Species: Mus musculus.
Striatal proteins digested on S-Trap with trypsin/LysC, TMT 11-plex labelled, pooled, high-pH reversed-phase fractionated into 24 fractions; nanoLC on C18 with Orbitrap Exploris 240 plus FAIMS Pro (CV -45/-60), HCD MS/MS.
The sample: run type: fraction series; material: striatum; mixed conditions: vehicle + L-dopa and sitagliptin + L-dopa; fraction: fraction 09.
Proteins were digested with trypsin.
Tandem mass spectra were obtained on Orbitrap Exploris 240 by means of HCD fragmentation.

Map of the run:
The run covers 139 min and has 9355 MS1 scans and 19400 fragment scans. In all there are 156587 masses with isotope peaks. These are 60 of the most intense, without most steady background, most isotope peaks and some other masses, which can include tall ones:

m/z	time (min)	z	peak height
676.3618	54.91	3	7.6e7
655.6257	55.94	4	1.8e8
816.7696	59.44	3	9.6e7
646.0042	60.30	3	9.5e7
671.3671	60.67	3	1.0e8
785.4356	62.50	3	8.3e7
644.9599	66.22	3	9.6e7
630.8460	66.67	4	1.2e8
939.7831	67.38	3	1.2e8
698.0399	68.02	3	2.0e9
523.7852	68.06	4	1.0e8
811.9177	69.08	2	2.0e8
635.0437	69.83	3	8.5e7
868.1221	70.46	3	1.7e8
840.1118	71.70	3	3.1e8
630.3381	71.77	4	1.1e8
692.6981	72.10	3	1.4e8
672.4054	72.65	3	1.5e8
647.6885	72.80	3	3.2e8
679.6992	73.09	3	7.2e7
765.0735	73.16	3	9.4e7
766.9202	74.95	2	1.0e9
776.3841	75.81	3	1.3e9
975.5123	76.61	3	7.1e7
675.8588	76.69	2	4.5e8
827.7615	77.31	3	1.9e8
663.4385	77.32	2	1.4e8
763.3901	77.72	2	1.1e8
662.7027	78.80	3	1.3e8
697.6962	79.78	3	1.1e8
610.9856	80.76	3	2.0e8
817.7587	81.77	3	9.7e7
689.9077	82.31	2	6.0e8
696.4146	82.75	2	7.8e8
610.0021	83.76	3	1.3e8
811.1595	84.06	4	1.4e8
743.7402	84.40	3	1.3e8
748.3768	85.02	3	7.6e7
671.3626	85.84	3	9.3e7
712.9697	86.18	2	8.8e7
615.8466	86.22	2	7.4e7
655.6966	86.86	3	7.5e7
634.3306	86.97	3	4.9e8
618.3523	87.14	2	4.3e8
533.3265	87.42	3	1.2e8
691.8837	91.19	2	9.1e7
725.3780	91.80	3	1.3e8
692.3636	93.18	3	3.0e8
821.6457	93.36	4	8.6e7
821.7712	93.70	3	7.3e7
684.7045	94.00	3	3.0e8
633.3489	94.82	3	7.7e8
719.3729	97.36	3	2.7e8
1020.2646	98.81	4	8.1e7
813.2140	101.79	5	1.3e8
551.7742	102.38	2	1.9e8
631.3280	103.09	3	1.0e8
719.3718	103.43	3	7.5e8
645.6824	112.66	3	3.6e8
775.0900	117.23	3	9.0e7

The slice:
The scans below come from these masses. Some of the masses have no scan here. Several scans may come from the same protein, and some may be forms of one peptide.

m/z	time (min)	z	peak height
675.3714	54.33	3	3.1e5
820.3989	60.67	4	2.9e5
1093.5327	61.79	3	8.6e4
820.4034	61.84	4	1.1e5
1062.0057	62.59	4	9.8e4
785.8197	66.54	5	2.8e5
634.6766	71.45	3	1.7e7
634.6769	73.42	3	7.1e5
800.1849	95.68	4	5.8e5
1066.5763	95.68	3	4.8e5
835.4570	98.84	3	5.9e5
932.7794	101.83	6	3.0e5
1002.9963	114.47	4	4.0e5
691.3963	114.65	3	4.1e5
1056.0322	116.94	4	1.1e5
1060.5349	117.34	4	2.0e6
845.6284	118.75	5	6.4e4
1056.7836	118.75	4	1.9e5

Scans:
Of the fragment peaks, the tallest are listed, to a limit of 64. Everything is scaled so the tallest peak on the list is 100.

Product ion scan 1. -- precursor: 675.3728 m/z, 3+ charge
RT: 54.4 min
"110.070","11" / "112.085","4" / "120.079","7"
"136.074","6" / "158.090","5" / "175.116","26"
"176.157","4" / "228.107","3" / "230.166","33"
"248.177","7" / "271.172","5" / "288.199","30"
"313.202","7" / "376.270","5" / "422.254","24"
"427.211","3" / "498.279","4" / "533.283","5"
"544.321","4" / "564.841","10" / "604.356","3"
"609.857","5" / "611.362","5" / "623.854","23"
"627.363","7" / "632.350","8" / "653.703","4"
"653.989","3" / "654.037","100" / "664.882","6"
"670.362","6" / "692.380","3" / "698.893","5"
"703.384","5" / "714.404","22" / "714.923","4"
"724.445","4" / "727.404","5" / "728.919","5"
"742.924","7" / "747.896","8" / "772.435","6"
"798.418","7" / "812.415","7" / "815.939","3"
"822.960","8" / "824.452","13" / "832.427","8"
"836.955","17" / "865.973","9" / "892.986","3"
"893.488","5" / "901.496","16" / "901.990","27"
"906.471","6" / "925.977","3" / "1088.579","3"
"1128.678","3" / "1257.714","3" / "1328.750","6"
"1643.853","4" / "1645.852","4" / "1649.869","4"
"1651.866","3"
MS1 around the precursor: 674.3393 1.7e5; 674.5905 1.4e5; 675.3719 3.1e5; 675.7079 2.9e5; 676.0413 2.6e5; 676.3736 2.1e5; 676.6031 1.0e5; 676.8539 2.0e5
Annotation:
y1: 175.116
y2: 288.199
y6: 714.404
y8: 1128.678
y8++: 564.841
y9: 1257.714
y10: 1328.750
y10++: 664.882
y12++: 742.924
y13++: 824.452
y1-NH3: 158.090
y2-NH3: 271.172
y13-NH3++: 815.939
b3-CH4SO: 533.283
b4-CH4SO: 632.350
b5-CH4SO: 703.384
b6-CH4SO: 832.427
precursor-CH4SO+++: 654.037
int(PLSE): 427.211
int(EGK[+229.1629]): 544.321
imm R-NH3: 112.085
imm Y: 136.074
tag ion: 230.166
What it could be:
* [+229.1629]-M[+15.9949]YGVAEGK[+229.1629]PLSELR - secure
From: Fructose-2,6-bisphosphatase TIGAR (Tigar, Q8BZA9)

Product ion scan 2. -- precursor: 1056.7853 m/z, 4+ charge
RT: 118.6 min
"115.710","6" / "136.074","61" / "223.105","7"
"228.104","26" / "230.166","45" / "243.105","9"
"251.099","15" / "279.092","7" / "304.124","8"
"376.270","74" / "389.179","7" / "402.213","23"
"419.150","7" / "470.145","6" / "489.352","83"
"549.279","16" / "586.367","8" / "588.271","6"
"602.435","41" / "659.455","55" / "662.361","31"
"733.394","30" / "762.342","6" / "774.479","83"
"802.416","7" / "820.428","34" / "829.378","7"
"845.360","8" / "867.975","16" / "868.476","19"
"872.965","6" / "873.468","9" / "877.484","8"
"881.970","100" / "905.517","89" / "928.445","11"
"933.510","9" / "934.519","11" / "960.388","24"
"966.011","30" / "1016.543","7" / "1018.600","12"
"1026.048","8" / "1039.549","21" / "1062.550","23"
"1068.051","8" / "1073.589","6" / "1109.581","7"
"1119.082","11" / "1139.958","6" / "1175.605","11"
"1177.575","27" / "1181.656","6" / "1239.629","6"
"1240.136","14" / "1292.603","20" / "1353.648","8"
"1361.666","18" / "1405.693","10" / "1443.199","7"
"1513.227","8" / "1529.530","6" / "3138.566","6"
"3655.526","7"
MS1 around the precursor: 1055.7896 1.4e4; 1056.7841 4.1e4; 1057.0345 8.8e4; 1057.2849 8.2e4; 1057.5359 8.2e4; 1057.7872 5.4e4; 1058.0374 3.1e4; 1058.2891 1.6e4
Annotation:
y1: 376.270
y2: 489.352
y3: 602.435
y4: 659.455
y5: 774.479
y6: 905.517
y7: 1018.600
y8: 1181.656
b2: 402.213
b3: 549.279
b4: 662.361
b5: 733.394
b6: 820.428
b7: 933.510
b8: 1062.550
b9: 1177.575
b10: 1292.603
b11: 1405.693
b12++: 881.970
b14++: 966.011
b15++: 1039.549
b16++: 1068.051
b18++: 1175.605
b19++: 1239.629
b21++: 1361.666
b22++: 1443.199
b6-H2O: 802.416
b12-H2O++: 872.965
b17-H2O++: 1109.581
b24-H2O++: 1513.227
int(SY-CO): 223.105
int(NQ): 243.105
int(SY): 251.099
int(DY): 279.092
int(DIK[+229.1629]): 586.367
int(PAFGTN): 588.271
imm Y: 136.074
tag ion: 230.166
b12-H2O++ isotope: 873.468
b7 isotope: 934.519
b19++ isotope: 1240.136
What it could be:
* [+229.1629]-GDFLASLEN[+0.9840]DIK[+229.1629]PAFGTNQEDYASYIMN[+0.9840]GIIK[+229.1629] - secure
From: Vesicle-fusing ATPase (Nsf, P46460)

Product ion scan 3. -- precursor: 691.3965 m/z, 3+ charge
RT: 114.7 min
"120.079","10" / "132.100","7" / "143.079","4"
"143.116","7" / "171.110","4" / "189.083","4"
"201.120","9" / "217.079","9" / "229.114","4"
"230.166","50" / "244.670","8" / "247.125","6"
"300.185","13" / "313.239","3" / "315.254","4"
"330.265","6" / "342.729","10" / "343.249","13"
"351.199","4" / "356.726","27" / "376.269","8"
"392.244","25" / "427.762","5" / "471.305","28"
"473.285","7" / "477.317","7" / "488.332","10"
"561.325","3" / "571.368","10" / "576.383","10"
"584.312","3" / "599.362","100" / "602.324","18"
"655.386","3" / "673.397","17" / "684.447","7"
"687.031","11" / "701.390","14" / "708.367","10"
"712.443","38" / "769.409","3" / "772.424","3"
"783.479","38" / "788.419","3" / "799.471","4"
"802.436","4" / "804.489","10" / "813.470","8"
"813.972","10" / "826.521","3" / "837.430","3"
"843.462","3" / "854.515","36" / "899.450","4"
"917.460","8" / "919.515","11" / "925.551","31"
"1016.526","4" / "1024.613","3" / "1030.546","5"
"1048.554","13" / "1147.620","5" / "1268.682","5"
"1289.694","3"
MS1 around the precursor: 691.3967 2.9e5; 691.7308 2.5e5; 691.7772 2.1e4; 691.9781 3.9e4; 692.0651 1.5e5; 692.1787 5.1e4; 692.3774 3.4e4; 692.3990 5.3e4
Annotation:
y1: 132.100
y2: 247.125
y5: 804.489
y6: 919.515
y7: 1048.554
y8: 1147.620
y10: 1289.694
b1: 343.249
b2: 471.305
b3: 599.362
b4: 712.443
b5: 783.479
b6: 854.515
b7: 925.551
b8: 1024.613
b10: 1268.682
b11++: 813.470
y2-H2O: 229.114
y7-H2O: 1030.546
a1: 315.254
a3: 571.368
a4: 684.447
a6: 826.521
int(AA): 143.079
int(AV-CO): 143.116
int(AV): 171.110
int(TD-CO): 189.083
int(VT): 201.120
int(TD): 217.079
int(N[+0.9840]K[+229.1629]): 473.285
int(EN[+0.9840]K[+229.1629]-H2O): 584.312
int(EN[+0.9840]K[+229.1629]): 602.324
int(N[+0.9840]K[+229.1629]VT): 673.397
int(VEN[+0.9840]K[+229.1629]): 701.390
tag ion: 230.166
b11++ isotope: 813.972
What it could be:
* [+229.1629]-LQQIAAAVEN[+0.9840]K[+229.1629]VTDL - secure
From: Plexin-B1 (Plxnb1, Q8CJH3)

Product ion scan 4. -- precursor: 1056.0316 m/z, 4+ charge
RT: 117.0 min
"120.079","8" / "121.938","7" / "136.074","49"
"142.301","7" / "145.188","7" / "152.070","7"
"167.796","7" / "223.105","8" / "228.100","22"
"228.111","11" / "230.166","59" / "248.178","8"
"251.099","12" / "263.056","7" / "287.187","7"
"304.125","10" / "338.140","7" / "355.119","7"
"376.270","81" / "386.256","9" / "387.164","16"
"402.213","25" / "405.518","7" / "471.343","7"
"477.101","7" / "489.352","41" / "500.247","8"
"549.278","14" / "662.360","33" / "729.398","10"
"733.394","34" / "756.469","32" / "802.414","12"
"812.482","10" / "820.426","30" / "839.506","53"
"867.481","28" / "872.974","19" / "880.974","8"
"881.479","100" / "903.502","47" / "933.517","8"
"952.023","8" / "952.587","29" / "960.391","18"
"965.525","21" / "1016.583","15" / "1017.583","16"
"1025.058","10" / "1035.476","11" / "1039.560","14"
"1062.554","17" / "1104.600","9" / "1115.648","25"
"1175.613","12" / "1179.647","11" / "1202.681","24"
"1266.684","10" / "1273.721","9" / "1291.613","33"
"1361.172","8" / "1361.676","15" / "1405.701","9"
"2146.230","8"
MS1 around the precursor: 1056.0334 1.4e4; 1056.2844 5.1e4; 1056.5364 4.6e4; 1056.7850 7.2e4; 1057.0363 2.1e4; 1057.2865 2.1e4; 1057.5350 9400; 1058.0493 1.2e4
Relative to scan 2, this peptide measures about 3.01 Da lighter. The peaks in common include scan 2's b3, b4, b5, b6, b7, b8, y1 and y2.
Annotation:
y1: 376.270
y2: 489.352
y5: 756.469
y6: 903.502
y7: 1016.583
y8: 1179.647
y9: 1266.684
b1: 287.187
b2: 402.213
b3: 549.278
b4: 662.360
b5: 733.394
b6: 820.426
b7: 933.517
b8: 1062.554
b10: 1291.613
b12++: 881.479
b14++: 965.525
b21++: 1361.172
y2-H2O: 471.343
y6-CH4SO: 839.506
y7-CH4SO: 952.587
y8-CH4SO: 1115.648
y9-CH4SO: 1202.681
y10-CH4SO: 1273.721
b6-H2O: 802.414
b12-NH3++: 872.974
int(SY-CO): 223.105
int(SY): 251.099
imm F: 120.079
imm Y: 136.074
tag ion: 230.166
y7 isotope: 1017.583
b21++ isotope: 1361.676
What it could be:
* [+229.1629]-GDFLASLENDIK[+229.1629]PAFGTNQEDYASYIM[+15.9949]N[-17.0265]GIIK[+229.1629] - favoured
From: Vesicle-fusing ATPase (Nsf, P46460), if the peptide is right

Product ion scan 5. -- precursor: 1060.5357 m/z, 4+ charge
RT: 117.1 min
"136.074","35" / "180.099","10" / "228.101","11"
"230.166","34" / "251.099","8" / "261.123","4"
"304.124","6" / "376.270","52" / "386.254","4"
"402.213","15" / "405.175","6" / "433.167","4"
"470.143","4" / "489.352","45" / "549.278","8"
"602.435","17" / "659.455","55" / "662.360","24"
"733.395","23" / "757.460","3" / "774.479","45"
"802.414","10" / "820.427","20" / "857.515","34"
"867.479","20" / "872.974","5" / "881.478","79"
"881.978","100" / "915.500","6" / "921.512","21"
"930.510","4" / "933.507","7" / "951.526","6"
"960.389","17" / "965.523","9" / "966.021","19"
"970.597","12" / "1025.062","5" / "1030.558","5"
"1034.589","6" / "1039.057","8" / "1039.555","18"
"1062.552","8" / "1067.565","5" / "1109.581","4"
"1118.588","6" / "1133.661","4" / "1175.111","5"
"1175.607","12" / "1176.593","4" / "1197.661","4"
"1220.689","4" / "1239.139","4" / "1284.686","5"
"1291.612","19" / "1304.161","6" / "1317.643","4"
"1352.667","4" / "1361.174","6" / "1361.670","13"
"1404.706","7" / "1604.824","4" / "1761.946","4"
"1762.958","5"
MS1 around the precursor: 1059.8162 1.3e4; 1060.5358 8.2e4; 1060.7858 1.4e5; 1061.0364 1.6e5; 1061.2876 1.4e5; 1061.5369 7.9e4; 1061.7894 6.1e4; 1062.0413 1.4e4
Relative to scan 2, this peptide measures about 15.00 Da heavier. Shared peaks include scan 2's b6, b7, b8, y1, y2, y3, y4 and y5.
Annotation:
y1: 376.270
y2: 489.352
y3: 602.435
y4: 659.455
y5: 774.479
y6: 921.512
y7: 1034.589
y8: 1197.661
y9: 1284.686
b2: 402.213
b3: 549.278
b4: 662.360
b5: 733.395
b6: 820.427
b7: 933.507
b8: 1062.552
b9: 1176.593
b10: 1291.612
b11: 1404.706
b12: 1761.946
b12++: 881.478
b14++: 965.523
b15++: 1039.057
b16++: 1067.565
b18++: 1175.111
b19++: 1239.139
b21++: 1361.174
y5-NH3: 757.460
y6-CH4SO: 857.515
y7-CH4SO: 970.597
y8-CH4SO: 1133.661
y9-CH4SO: 1220.689
b6-H2O: 802.414
b7-H2O: 915.500
b12-NH3++: 872.974
b17-NH3++: 1109.581
b21-NH3++: 1352.667
int(SY): 251.099
int(IM[+15.9949]): 261.123
int(IM[+15.9949]N[+0.9840]G): 433.167
imm Y: 136.074
tag ion: 230.166
b12++ isotope: 881.978
b14++ isotope: 966.021
b15++ isotope: 1039.555
b18++ isotope: 1175.607
b21++ isotope: 1361.670
b12 isotope: 1762.958
What it could be:
* [+229.1629]-GDFLASLENDIK[+229.1629]PAFGTNQEDYASYIM[+15.9949]N[+0.9840]GIIK[+229.1629] - secure
From: Vesicle-fusing ATPase (Nsf, P46460)

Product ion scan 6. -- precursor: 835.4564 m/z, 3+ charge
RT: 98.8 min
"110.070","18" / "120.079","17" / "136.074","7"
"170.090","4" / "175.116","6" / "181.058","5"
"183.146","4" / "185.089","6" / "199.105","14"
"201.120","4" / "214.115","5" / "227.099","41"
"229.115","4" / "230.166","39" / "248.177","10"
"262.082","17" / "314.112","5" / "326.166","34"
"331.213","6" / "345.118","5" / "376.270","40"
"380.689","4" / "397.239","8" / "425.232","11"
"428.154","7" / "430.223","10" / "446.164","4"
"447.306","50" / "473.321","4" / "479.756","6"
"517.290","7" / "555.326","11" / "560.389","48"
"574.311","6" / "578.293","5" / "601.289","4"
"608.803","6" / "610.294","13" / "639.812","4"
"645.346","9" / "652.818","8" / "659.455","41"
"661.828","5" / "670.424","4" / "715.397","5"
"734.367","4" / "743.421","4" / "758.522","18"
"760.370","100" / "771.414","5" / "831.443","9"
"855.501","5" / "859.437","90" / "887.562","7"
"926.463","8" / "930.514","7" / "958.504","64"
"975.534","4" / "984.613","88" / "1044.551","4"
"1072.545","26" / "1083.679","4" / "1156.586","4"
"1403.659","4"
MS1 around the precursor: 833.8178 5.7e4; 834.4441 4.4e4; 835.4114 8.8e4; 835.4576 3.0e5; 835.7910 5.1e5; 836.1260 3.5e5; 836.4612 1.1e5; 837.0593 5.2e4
Annotation:
y1: 376.270
y2: 447.306
y3: 560.389
y4: 659.455
y5: 758.522
y6: 887.562
y7: 984.613
y8: 1083.679
y15++: 930.514
b1: 331.213
b2: 517.290
b3: 574.311
b4: 645.346
b5: 760.370
b6: 859.437
b7: 958.504
b8: 1072.545
b11-H2O: 1403.659
a6: 831.443
a8: 1044.551
int(PE-CO): 199.105
int(TV): 201.120
int(VN): 214.115
int(PE): 227.099
int(EV): 229.115
int(NM[+15.9949]): 262.082
int(VPE): 326.166
int(VPEV): 425.232
tag ion: 230.166
What it could be:
* [+229.1629]-TWGADVVNM[+15.9949]TTVPEVVLAK[+229.1629] - secure
From: S-methyl-5'-thioadenosine phosphorylase (Mtap, Q9CQ65)

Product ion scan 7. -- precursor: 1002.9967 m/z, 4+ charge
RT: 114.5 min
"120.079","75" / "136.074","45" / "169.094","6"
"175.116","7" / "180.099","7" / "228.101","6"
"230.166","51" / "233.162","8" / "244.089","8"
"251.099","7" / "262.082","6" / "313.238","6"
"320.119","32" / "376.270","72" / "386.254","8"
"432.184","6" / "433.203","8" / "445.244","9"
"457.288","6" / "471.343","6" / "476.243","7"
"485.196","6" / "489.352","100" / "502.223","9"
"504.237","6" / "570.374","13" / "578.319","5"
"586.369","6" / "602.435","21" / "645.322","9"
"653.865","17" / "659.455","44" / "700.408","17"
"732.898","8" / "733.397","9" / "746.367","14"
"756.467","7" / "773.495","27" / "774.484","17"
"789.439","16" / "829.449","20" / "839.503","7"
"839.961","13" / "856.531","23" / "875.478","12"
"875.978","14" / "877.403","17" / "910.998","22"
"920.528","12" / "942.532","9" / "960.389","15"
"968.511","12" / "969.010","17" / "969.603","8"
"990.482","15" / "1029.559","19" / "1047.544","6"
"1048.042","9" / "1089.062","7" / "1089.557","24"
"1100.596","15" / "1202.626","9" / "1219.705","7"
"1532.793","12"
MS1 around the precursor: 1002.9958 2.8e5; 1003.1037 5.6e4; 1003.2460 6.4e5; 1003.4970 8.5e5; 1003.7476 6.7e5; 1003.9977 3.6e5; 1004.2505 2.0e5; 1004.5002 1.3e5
Compared with scan 5, this peptide measures about 230.16 Da lighter. Shared peaks include that scan's y1, y2, y3 and y4.
Annotation:
y1: 376.270
y2: 489.352
y3: 602.435
y4: 659.455
y5: 773.495
y6: 920.528
b3: 320.119
b4: 433.203
b5: 504.237
b12: 1532.793
y2-H2O: 471.343
y5-NH3: 756.467
y6-CH4SO: 856.531
y9-CH4SO: 1219.705
a5: 476.243
int(PA): 169.094
int(EN): 244.089
int(SY): 251.099
int(M[+15.9949]N): 262.082
int(IM[+15.9949]NG): 432.184
int(YASY): 485.196
int(DIK[+229.1629]): 586.369
int(NDIK[+229.1629]): 700.408
imm F: 120.079
imm Y: 136.074
tag ion: 230.166
What it could be:
* GDFLASLENDIK[+229.1629]PAFGTNQEDYASYIM[+15.9949]NGIIK[+229.1629] - probable
From: Vesicle-fusing ATPase (Nsf, P46460)

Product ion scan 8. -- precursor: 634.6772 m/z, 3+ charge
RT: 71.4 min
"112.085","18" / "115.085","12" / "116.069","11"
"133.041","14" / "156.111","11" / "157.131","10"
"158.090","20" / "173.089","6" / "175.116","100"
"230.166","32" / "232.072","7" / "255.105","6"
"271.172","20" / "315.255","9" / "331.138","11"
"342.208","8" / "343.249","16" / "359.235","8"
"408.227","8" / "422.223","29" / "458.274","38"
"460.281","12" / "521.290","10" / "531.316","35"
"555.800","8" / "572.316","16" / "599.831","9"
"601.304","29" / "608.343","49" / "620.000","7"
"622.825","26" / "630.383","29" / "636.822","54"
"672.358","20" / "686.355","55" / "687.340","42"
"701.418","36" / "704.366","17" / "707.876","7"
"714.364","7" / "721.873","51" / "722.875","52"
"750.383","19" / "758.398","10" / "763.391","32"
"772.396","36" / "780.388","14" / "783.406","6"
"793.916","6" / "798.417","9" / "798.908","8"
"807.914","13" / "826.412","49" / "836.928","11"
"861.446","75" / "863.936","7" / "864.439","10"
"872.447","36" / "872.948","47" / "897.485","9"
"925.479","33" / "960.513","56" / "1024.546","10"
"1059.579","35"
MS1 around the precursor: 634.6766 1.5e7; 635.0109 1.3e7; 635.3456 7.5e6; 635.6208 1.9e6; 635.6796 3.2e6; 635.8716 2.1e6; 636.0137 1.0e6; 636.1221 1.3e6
Annotation:
y1: 175.116
y3: 359.235
y4: 460.281
y5: 531.316
y6: 630.383
y7: 701.418
y8: 861.446
y9: 960.513
y10: 1059.579
y11++: 608.343
y13++: 722.875
y14++: 780.388
b1: 343.249
b2: 458.274
b3: 572.316
b4: 687.340
b5++: 422.223
b7++: 521.290
b8++: 601.304
b9++: 636.822
b10++: 686.355
b11++: 721.873
b12++: 772.396
b13++: 807.914
y1-NH3: 158.090
y2-NH3: 271.172
y3-NH3: 342.208
y11-NH3++: 599.831
y13-NH3++: 714.364
b5-NH3: 826.412
b6-NH3: 925.479
b7-NH3: 1024.546
b12-H2O++: 763.391
b13-H2O++: 798.908
a1: 315.255
int(AT): 173.089
int(C[+57.0215]A): 232.072
int(VC[+57.0215]A): 331.138
imm R-NH3: 112.085
imm C(cam): 133.041
tag ion: 230.166
What it could be:
* [+229.1629]-IDNDRVVC[+57.0215]AVATALR - secure
From: Catenin delta-2 (Ctnnd2, O35927)

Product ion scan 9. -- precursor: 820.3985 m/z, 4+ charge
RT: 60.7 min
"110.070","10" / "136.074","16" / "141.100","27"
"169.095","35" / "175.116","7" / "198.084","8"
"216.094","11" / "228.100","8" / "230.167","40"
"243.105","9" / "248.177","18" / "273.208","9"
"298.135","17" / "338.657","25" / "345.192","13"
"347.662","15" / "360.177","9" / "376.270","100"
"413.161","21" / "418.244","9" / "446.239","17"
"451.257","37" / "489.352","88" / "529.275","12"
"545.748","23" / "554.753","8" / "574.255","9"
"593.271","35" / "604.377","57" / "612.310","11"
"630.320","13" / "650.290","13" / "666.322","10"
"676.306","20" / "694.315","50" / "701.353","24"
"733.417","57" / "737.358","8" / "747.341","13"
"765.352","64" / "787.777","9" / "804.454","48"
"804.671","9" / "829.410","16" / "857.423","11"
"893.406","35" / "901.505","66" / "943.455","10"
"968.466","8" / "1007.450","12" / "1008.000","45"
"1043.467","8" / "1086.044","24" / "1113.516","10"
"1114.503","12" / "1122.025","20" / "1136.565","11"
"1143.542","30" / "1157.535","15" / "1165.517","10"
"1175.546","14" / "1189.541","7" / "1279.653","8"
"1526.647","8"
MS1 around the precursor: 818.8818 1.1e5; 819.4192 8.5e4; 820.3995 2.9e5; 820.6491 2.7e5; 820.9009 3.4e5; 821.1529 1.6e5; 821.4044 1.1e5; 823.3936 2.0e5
Annotation:
y1: 376.270
y2: 489.352
y3: 604.377
y4: 733.417
y5: 804.454
y6: 901.505
y6++: 451.257
y10: 1279.653
y13++: 857.423
y16++: 1008.000
y18++: 1086.044
y19++: 1136.565
b1: 345.192
b2: 446.239
b3: 593.271
b4: 694.315
b5: 765.352
b6: 893.406
b7: 1007.450
b9: 1165.517
b20++: 1189.541
b3-CH4SO: 529.275
b4-CH4SO: 630.320
b4-H2O: 676.306
b5-CH4SO: 701.353
b5-H2O: 747.341
b6-CH4SO: 829.410
b7-CH4SO: 943.455
a2: 418.244
a4: 666.322
a5: 737.358
int(AP-CO): 141.100
int(AP): 169.095
int(NT-H2O): 198.084
int(NT): 216.094
int(QN): 243.105
int(PAE): 298.135
int(PAED): 413.161
imm Y: 136.074
tag ion: 230.167
What it could be:
* [+229.1629]-DTM[+15.9949]TAQNTGVSTLYRN[+0.9840]SYGAPAEDIK[+229.1629] - probable
From: Catenin delta-2 (Ctnnd2, O35927)

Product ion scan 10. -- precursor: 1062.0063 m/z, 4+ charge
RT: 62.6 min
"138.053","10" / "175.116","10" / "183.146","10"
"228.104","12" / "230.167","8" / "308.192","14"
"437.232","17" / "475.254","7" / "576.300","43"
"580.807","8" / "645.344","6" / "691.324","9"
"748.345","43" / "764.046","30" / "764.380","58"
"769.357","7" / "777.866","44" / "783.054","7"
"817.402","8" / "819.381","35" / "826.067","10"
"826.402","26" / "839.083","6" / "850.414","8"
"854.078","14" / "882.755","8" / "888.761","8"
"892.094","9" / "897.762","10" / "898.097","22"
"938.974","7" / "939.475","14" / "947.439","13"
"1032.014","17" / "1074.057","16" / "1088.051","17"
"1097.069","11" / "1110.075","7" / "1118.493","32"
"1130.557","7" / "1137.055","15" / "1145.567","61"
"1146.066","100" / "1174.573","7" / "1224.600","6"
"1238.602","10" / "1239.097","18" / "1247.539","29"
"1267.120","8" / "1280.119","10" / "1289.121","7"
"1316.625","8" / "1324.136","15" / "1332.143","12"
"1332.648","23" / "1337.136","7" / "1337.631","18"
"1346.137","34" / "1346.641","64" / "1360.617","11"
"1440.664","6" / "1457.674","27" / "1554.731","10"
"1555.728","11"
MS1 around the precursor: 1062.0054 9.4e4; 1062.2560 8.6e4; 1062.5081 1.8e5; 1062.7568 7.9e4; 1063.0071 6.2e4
Annotation:
y1: 175.116
y5: 475.254
y6: 576.300
y7: 691.324
y8: 748.345
y9: 819.381
y10: 947.439
y12: 1118.493
y13: 1247.539
y14: 1360.617
y15: 1457.674
y16: 1554.731
y16++: 777.866
b7++: 580.807
b14++: 938.974
b17++: 1088.051
b18++: 1145.567
b18+++: 764.046
b19+++: 783.054
b20++: 1238.602
b20+++: 826.067
b21++: 1289.121
b22++: 1346.137
b22+++: 897.762
y16-NH3++: 769.357
b3-NH3: 645.344
b18-NH3++: 1137.055
b21-H2O++: 1280.119
b22-H2O++: 1337.136
b22-NH3++: 1337.631
b26-NH3++: 1555.728
int(PPI): 308.192
int(PPIE): 437.232
tag ion: 230.167
b18+++ isotope: 764.380
b20+++ isotope: 826.402
b22+++ isotope: 898.097
b14++ isotope: 939.475
b18++ isotope: 1146.066
b20++ isotope: 1239.097
b22++ isotope: 1346.641
What it could be:
* [+229.1629]-FREIQQELSSGRSEGQLN[+0.9840]GETNPPIEGNQAGDTAASAR - uncertain
From: Protein SON (Son, Q9QX47), if the peptide is right

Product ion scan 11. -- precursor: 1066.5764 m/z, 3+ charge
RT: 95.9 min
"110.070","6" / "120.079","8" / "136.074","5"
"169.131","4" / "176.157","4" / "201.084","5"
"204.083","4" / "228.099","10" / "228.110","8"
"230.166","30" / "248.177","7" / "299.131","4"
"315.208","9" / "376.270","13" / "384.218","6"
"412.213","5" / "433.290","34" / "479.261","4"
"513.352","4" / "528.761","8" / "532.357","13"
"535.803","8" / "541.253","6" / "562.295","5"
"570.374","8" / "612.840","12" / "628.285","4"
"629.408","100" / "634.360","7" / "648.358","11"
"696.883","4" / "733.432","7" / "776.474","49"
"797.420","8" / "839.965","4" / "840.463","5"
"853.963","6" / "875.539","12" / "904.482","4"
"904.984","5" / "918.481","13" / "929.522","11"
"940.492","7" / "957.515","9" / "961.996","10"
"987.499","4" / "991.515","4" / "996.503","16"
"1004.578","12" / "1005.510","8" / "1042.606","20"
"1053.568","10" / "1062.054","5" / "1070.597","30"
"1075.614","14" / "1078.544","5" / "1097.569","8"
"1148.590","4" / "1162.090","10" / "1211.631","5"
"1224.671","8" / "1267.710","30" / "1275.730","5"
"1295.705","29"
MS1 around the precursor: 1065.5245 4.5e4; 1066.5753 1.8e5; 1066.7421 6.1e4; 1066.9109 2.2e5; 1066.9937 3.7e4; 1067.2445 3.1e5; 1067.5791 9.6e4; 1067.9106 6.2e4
Annotation:
y1: 376.270
y2: 433.290
y3: 532.357
y4: 629.408
y4++: 315.208
y5: 776.474
y6: 875.539
y7: 1004.578
y8: 1075.614
y10: 1275.730
b7: 957.515
b7++: 479.261
b8: 1070.597
b8++: 535.803
b10: 1224.671
b10++: 612.840
b11: 1295.705
b11++: 648.358
b12++: 696.883
b15++: 797.420
b16++: 853.963
b17++: 918.481
b18++: 961.996
b19++: 1005.510
b20++: 1062.054
b21++: 1097.569
b22++: 1162.090
b23++: 1211.631
b7-NH3: 940.492
b8-NH3: 1053.568
b19-H2O++: 996.503
a7: 929.522
a8: 1042.606
a11: 1267.710
int(AE): 201.084
int(PGSG): 299.131
int(PGSGL): 412.213
int(PGSGLE): 541.253
imm F: 120.079
tag ion: 230.166
What it could be:
* [+229.1629]-AGQRESVLPGAPGSGLESSLAEVFPVGK[+229.1629] - secure
From: Fructose-2,6-bisphosphatase TIGAR (Tigar, Q8BZA9)

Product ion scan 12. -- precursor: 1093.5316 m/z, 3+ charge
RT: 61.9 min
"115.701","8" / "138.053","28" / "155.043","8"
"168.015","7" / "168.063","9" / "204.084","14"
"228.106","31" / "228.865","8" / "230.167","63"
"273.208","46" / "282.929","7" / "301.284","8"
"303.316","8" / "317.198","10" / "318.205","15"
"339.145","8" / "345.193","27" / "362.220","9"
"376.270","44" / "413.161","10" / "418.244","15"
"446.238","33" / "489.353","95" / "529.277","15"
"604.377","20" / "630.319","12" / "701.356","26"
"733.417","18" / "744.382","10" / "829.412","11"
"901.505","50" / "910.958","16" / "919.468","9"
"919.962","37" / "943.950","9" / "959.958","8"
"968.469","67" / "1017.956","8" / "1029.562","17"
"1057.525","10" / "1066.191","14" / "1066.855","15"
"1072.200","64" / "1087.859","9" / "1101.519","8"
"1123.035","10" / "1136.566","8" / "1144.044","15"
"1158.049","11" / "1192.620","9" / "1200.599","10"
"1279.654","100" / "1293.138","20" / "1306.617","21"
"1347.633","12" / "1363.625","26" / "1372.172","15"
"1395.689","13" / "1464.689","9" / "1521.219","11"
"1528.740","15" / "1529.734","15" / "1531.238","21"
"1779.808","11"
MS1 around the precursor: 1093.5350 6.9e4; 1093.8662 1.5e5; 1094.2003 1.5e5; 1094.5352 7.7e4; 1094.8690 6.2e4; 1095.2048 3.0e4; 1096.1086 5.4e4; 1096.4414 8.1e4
The same neutral mass as scan 9, at another charge. The peaks in common include that scan's b2, y1, y2, y3, y4, y6, y10 and y19++.
Annotation:
y1: 376.270
y2: 489.353
y3: 604.377
y4: 733.417
y6: 901.505
y8: 1029.562
y9: 1192.620
y10: 1279.654
y19++: 1136.566
y22++: 1293.138
b1: 345.193
b2: 446.238
b3-CH4SO: 529.277
b4-CH4SO: 630.319
b5-CH4SO: 701.356
b6-CH4SO: 829.412
b9-CH4SO: 1101.519
a1: 317.198
a2: 418.244
precursor-CH4SO+++: 1072.200
precursor-NH3+++: 1087.859
int(PAED): 413.161
tag ion: 230.167
What it could be:
* [+229.1629]-DTM[+15.9949]TAQNTGVSTLYRN[+0.9840]SYGAPAEDIK[+229.1629] - probable
From: Catenin delta-2 (Ctnnd2, O35927)

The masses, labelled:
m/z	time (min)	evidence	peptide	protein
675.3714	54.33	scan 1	[+229.1629]-M[+15.9949]YGVAEGK[+229.1629]PLSELR	Tigar
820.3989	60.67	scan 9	[+229.1629]-DTM[+15.9949]TAQNTGVSTLYRN[+0.9840]SYGAPAEDIK[+229.1629]	Ctnnd2
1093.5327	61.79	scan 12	[+229.1629]-DTM[+15.9949]TAQNTGVSTLYRN[+0.9840]SYGAPAEDIK[+229.1629]	Ctnnd2
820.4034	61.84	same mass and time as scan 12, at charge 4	[+229.1629]-DTM[+15.9949]TAQNTGVSTLYRN[+0.9840]SYGAPAEDIK[+229.1629]	Ctnnd2
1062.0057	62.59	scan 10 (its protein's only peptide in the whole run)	[+229.1629]-FREIQQELSSGRSEGQLN[+0.9840]GETNPPIEGNQAGDTAASAR (only a guess)	Son, if the peptide is right (rests on one peptide)
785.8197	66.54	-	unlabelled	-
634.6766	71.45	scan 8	[+229.1629]-IDNDRVVC[+57.0215]AVATALR	Ctnnd2
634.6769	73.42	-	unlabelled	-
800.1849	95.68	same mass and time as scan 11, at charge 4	[+229.1629]-AGQRESVLPGAPGSGLESSLAEVFPVGK[+229.1629]	Tigar
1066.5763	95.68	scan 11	[+229.1629]-AGQRESVLPGAPGSGLESSLAEVFPVGK[+229.1629]	Tigar
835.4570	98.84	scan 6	[+229.1629]-TWGADVVNM[+15.9949]TTVPEVVLAK[+229.1629]	Mtap
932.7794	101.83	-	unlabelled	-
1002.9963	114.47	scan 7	GDFLASLENDIK[+229.1629]PAFGTNQEDYASYIM[+15.9949]NGIIK[+229.1629]	Nsf
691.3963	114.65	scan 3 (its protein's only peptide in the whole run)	[+229.1629]-LQQIAAAVEN[+0.9840]K[+229.1629]VTDL	Plxnb1 (rests on one peptide)
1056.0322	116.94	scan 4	[+229.1629]-GDFLASLENDIK[+229.1629]PAFGTNQEDYASYIM[+15.9949]N[-17.0265]GIIK[+229.1629] (uncertain)	Nsf, if the peptide is right
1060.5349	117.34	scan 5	[+229.1629]-GDFLASLENDIK[+229.1629]PAFGTNQEDYASYIM[+15.9949]N[+0.9840]GIIK[+229.1629]	Nsf
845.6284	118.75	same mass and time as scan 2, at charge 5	[+229.1629]-GDFLASLEN[+0.9840]DIK[+229.1629]PAFGTNQEDYASYIMN[+0.9840]GIIK[+229.1629]	Nsf
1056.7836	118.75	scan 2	[+229.1629]-GDFLASLEN[+0.9840]DIK[+229.1629]PAFGTNQEDYASYIMN[+0.9840]GIIK[+229.1629]	Nsf

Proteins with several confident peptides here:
- Scans 1 and 11: 2 peptides of Fructose-2,6-bisphosphatase TIGAR (Tigar, Q8BZA9). These scans cover residues 91-104 and 147-174 of its 269 residues.
- Scans 8, 9 and 12: 2 peptides of Catenin delta-2 (Ctnnd2, O35927). These scans cover residues 925-939 and 1133-1158 of its 1247 residues.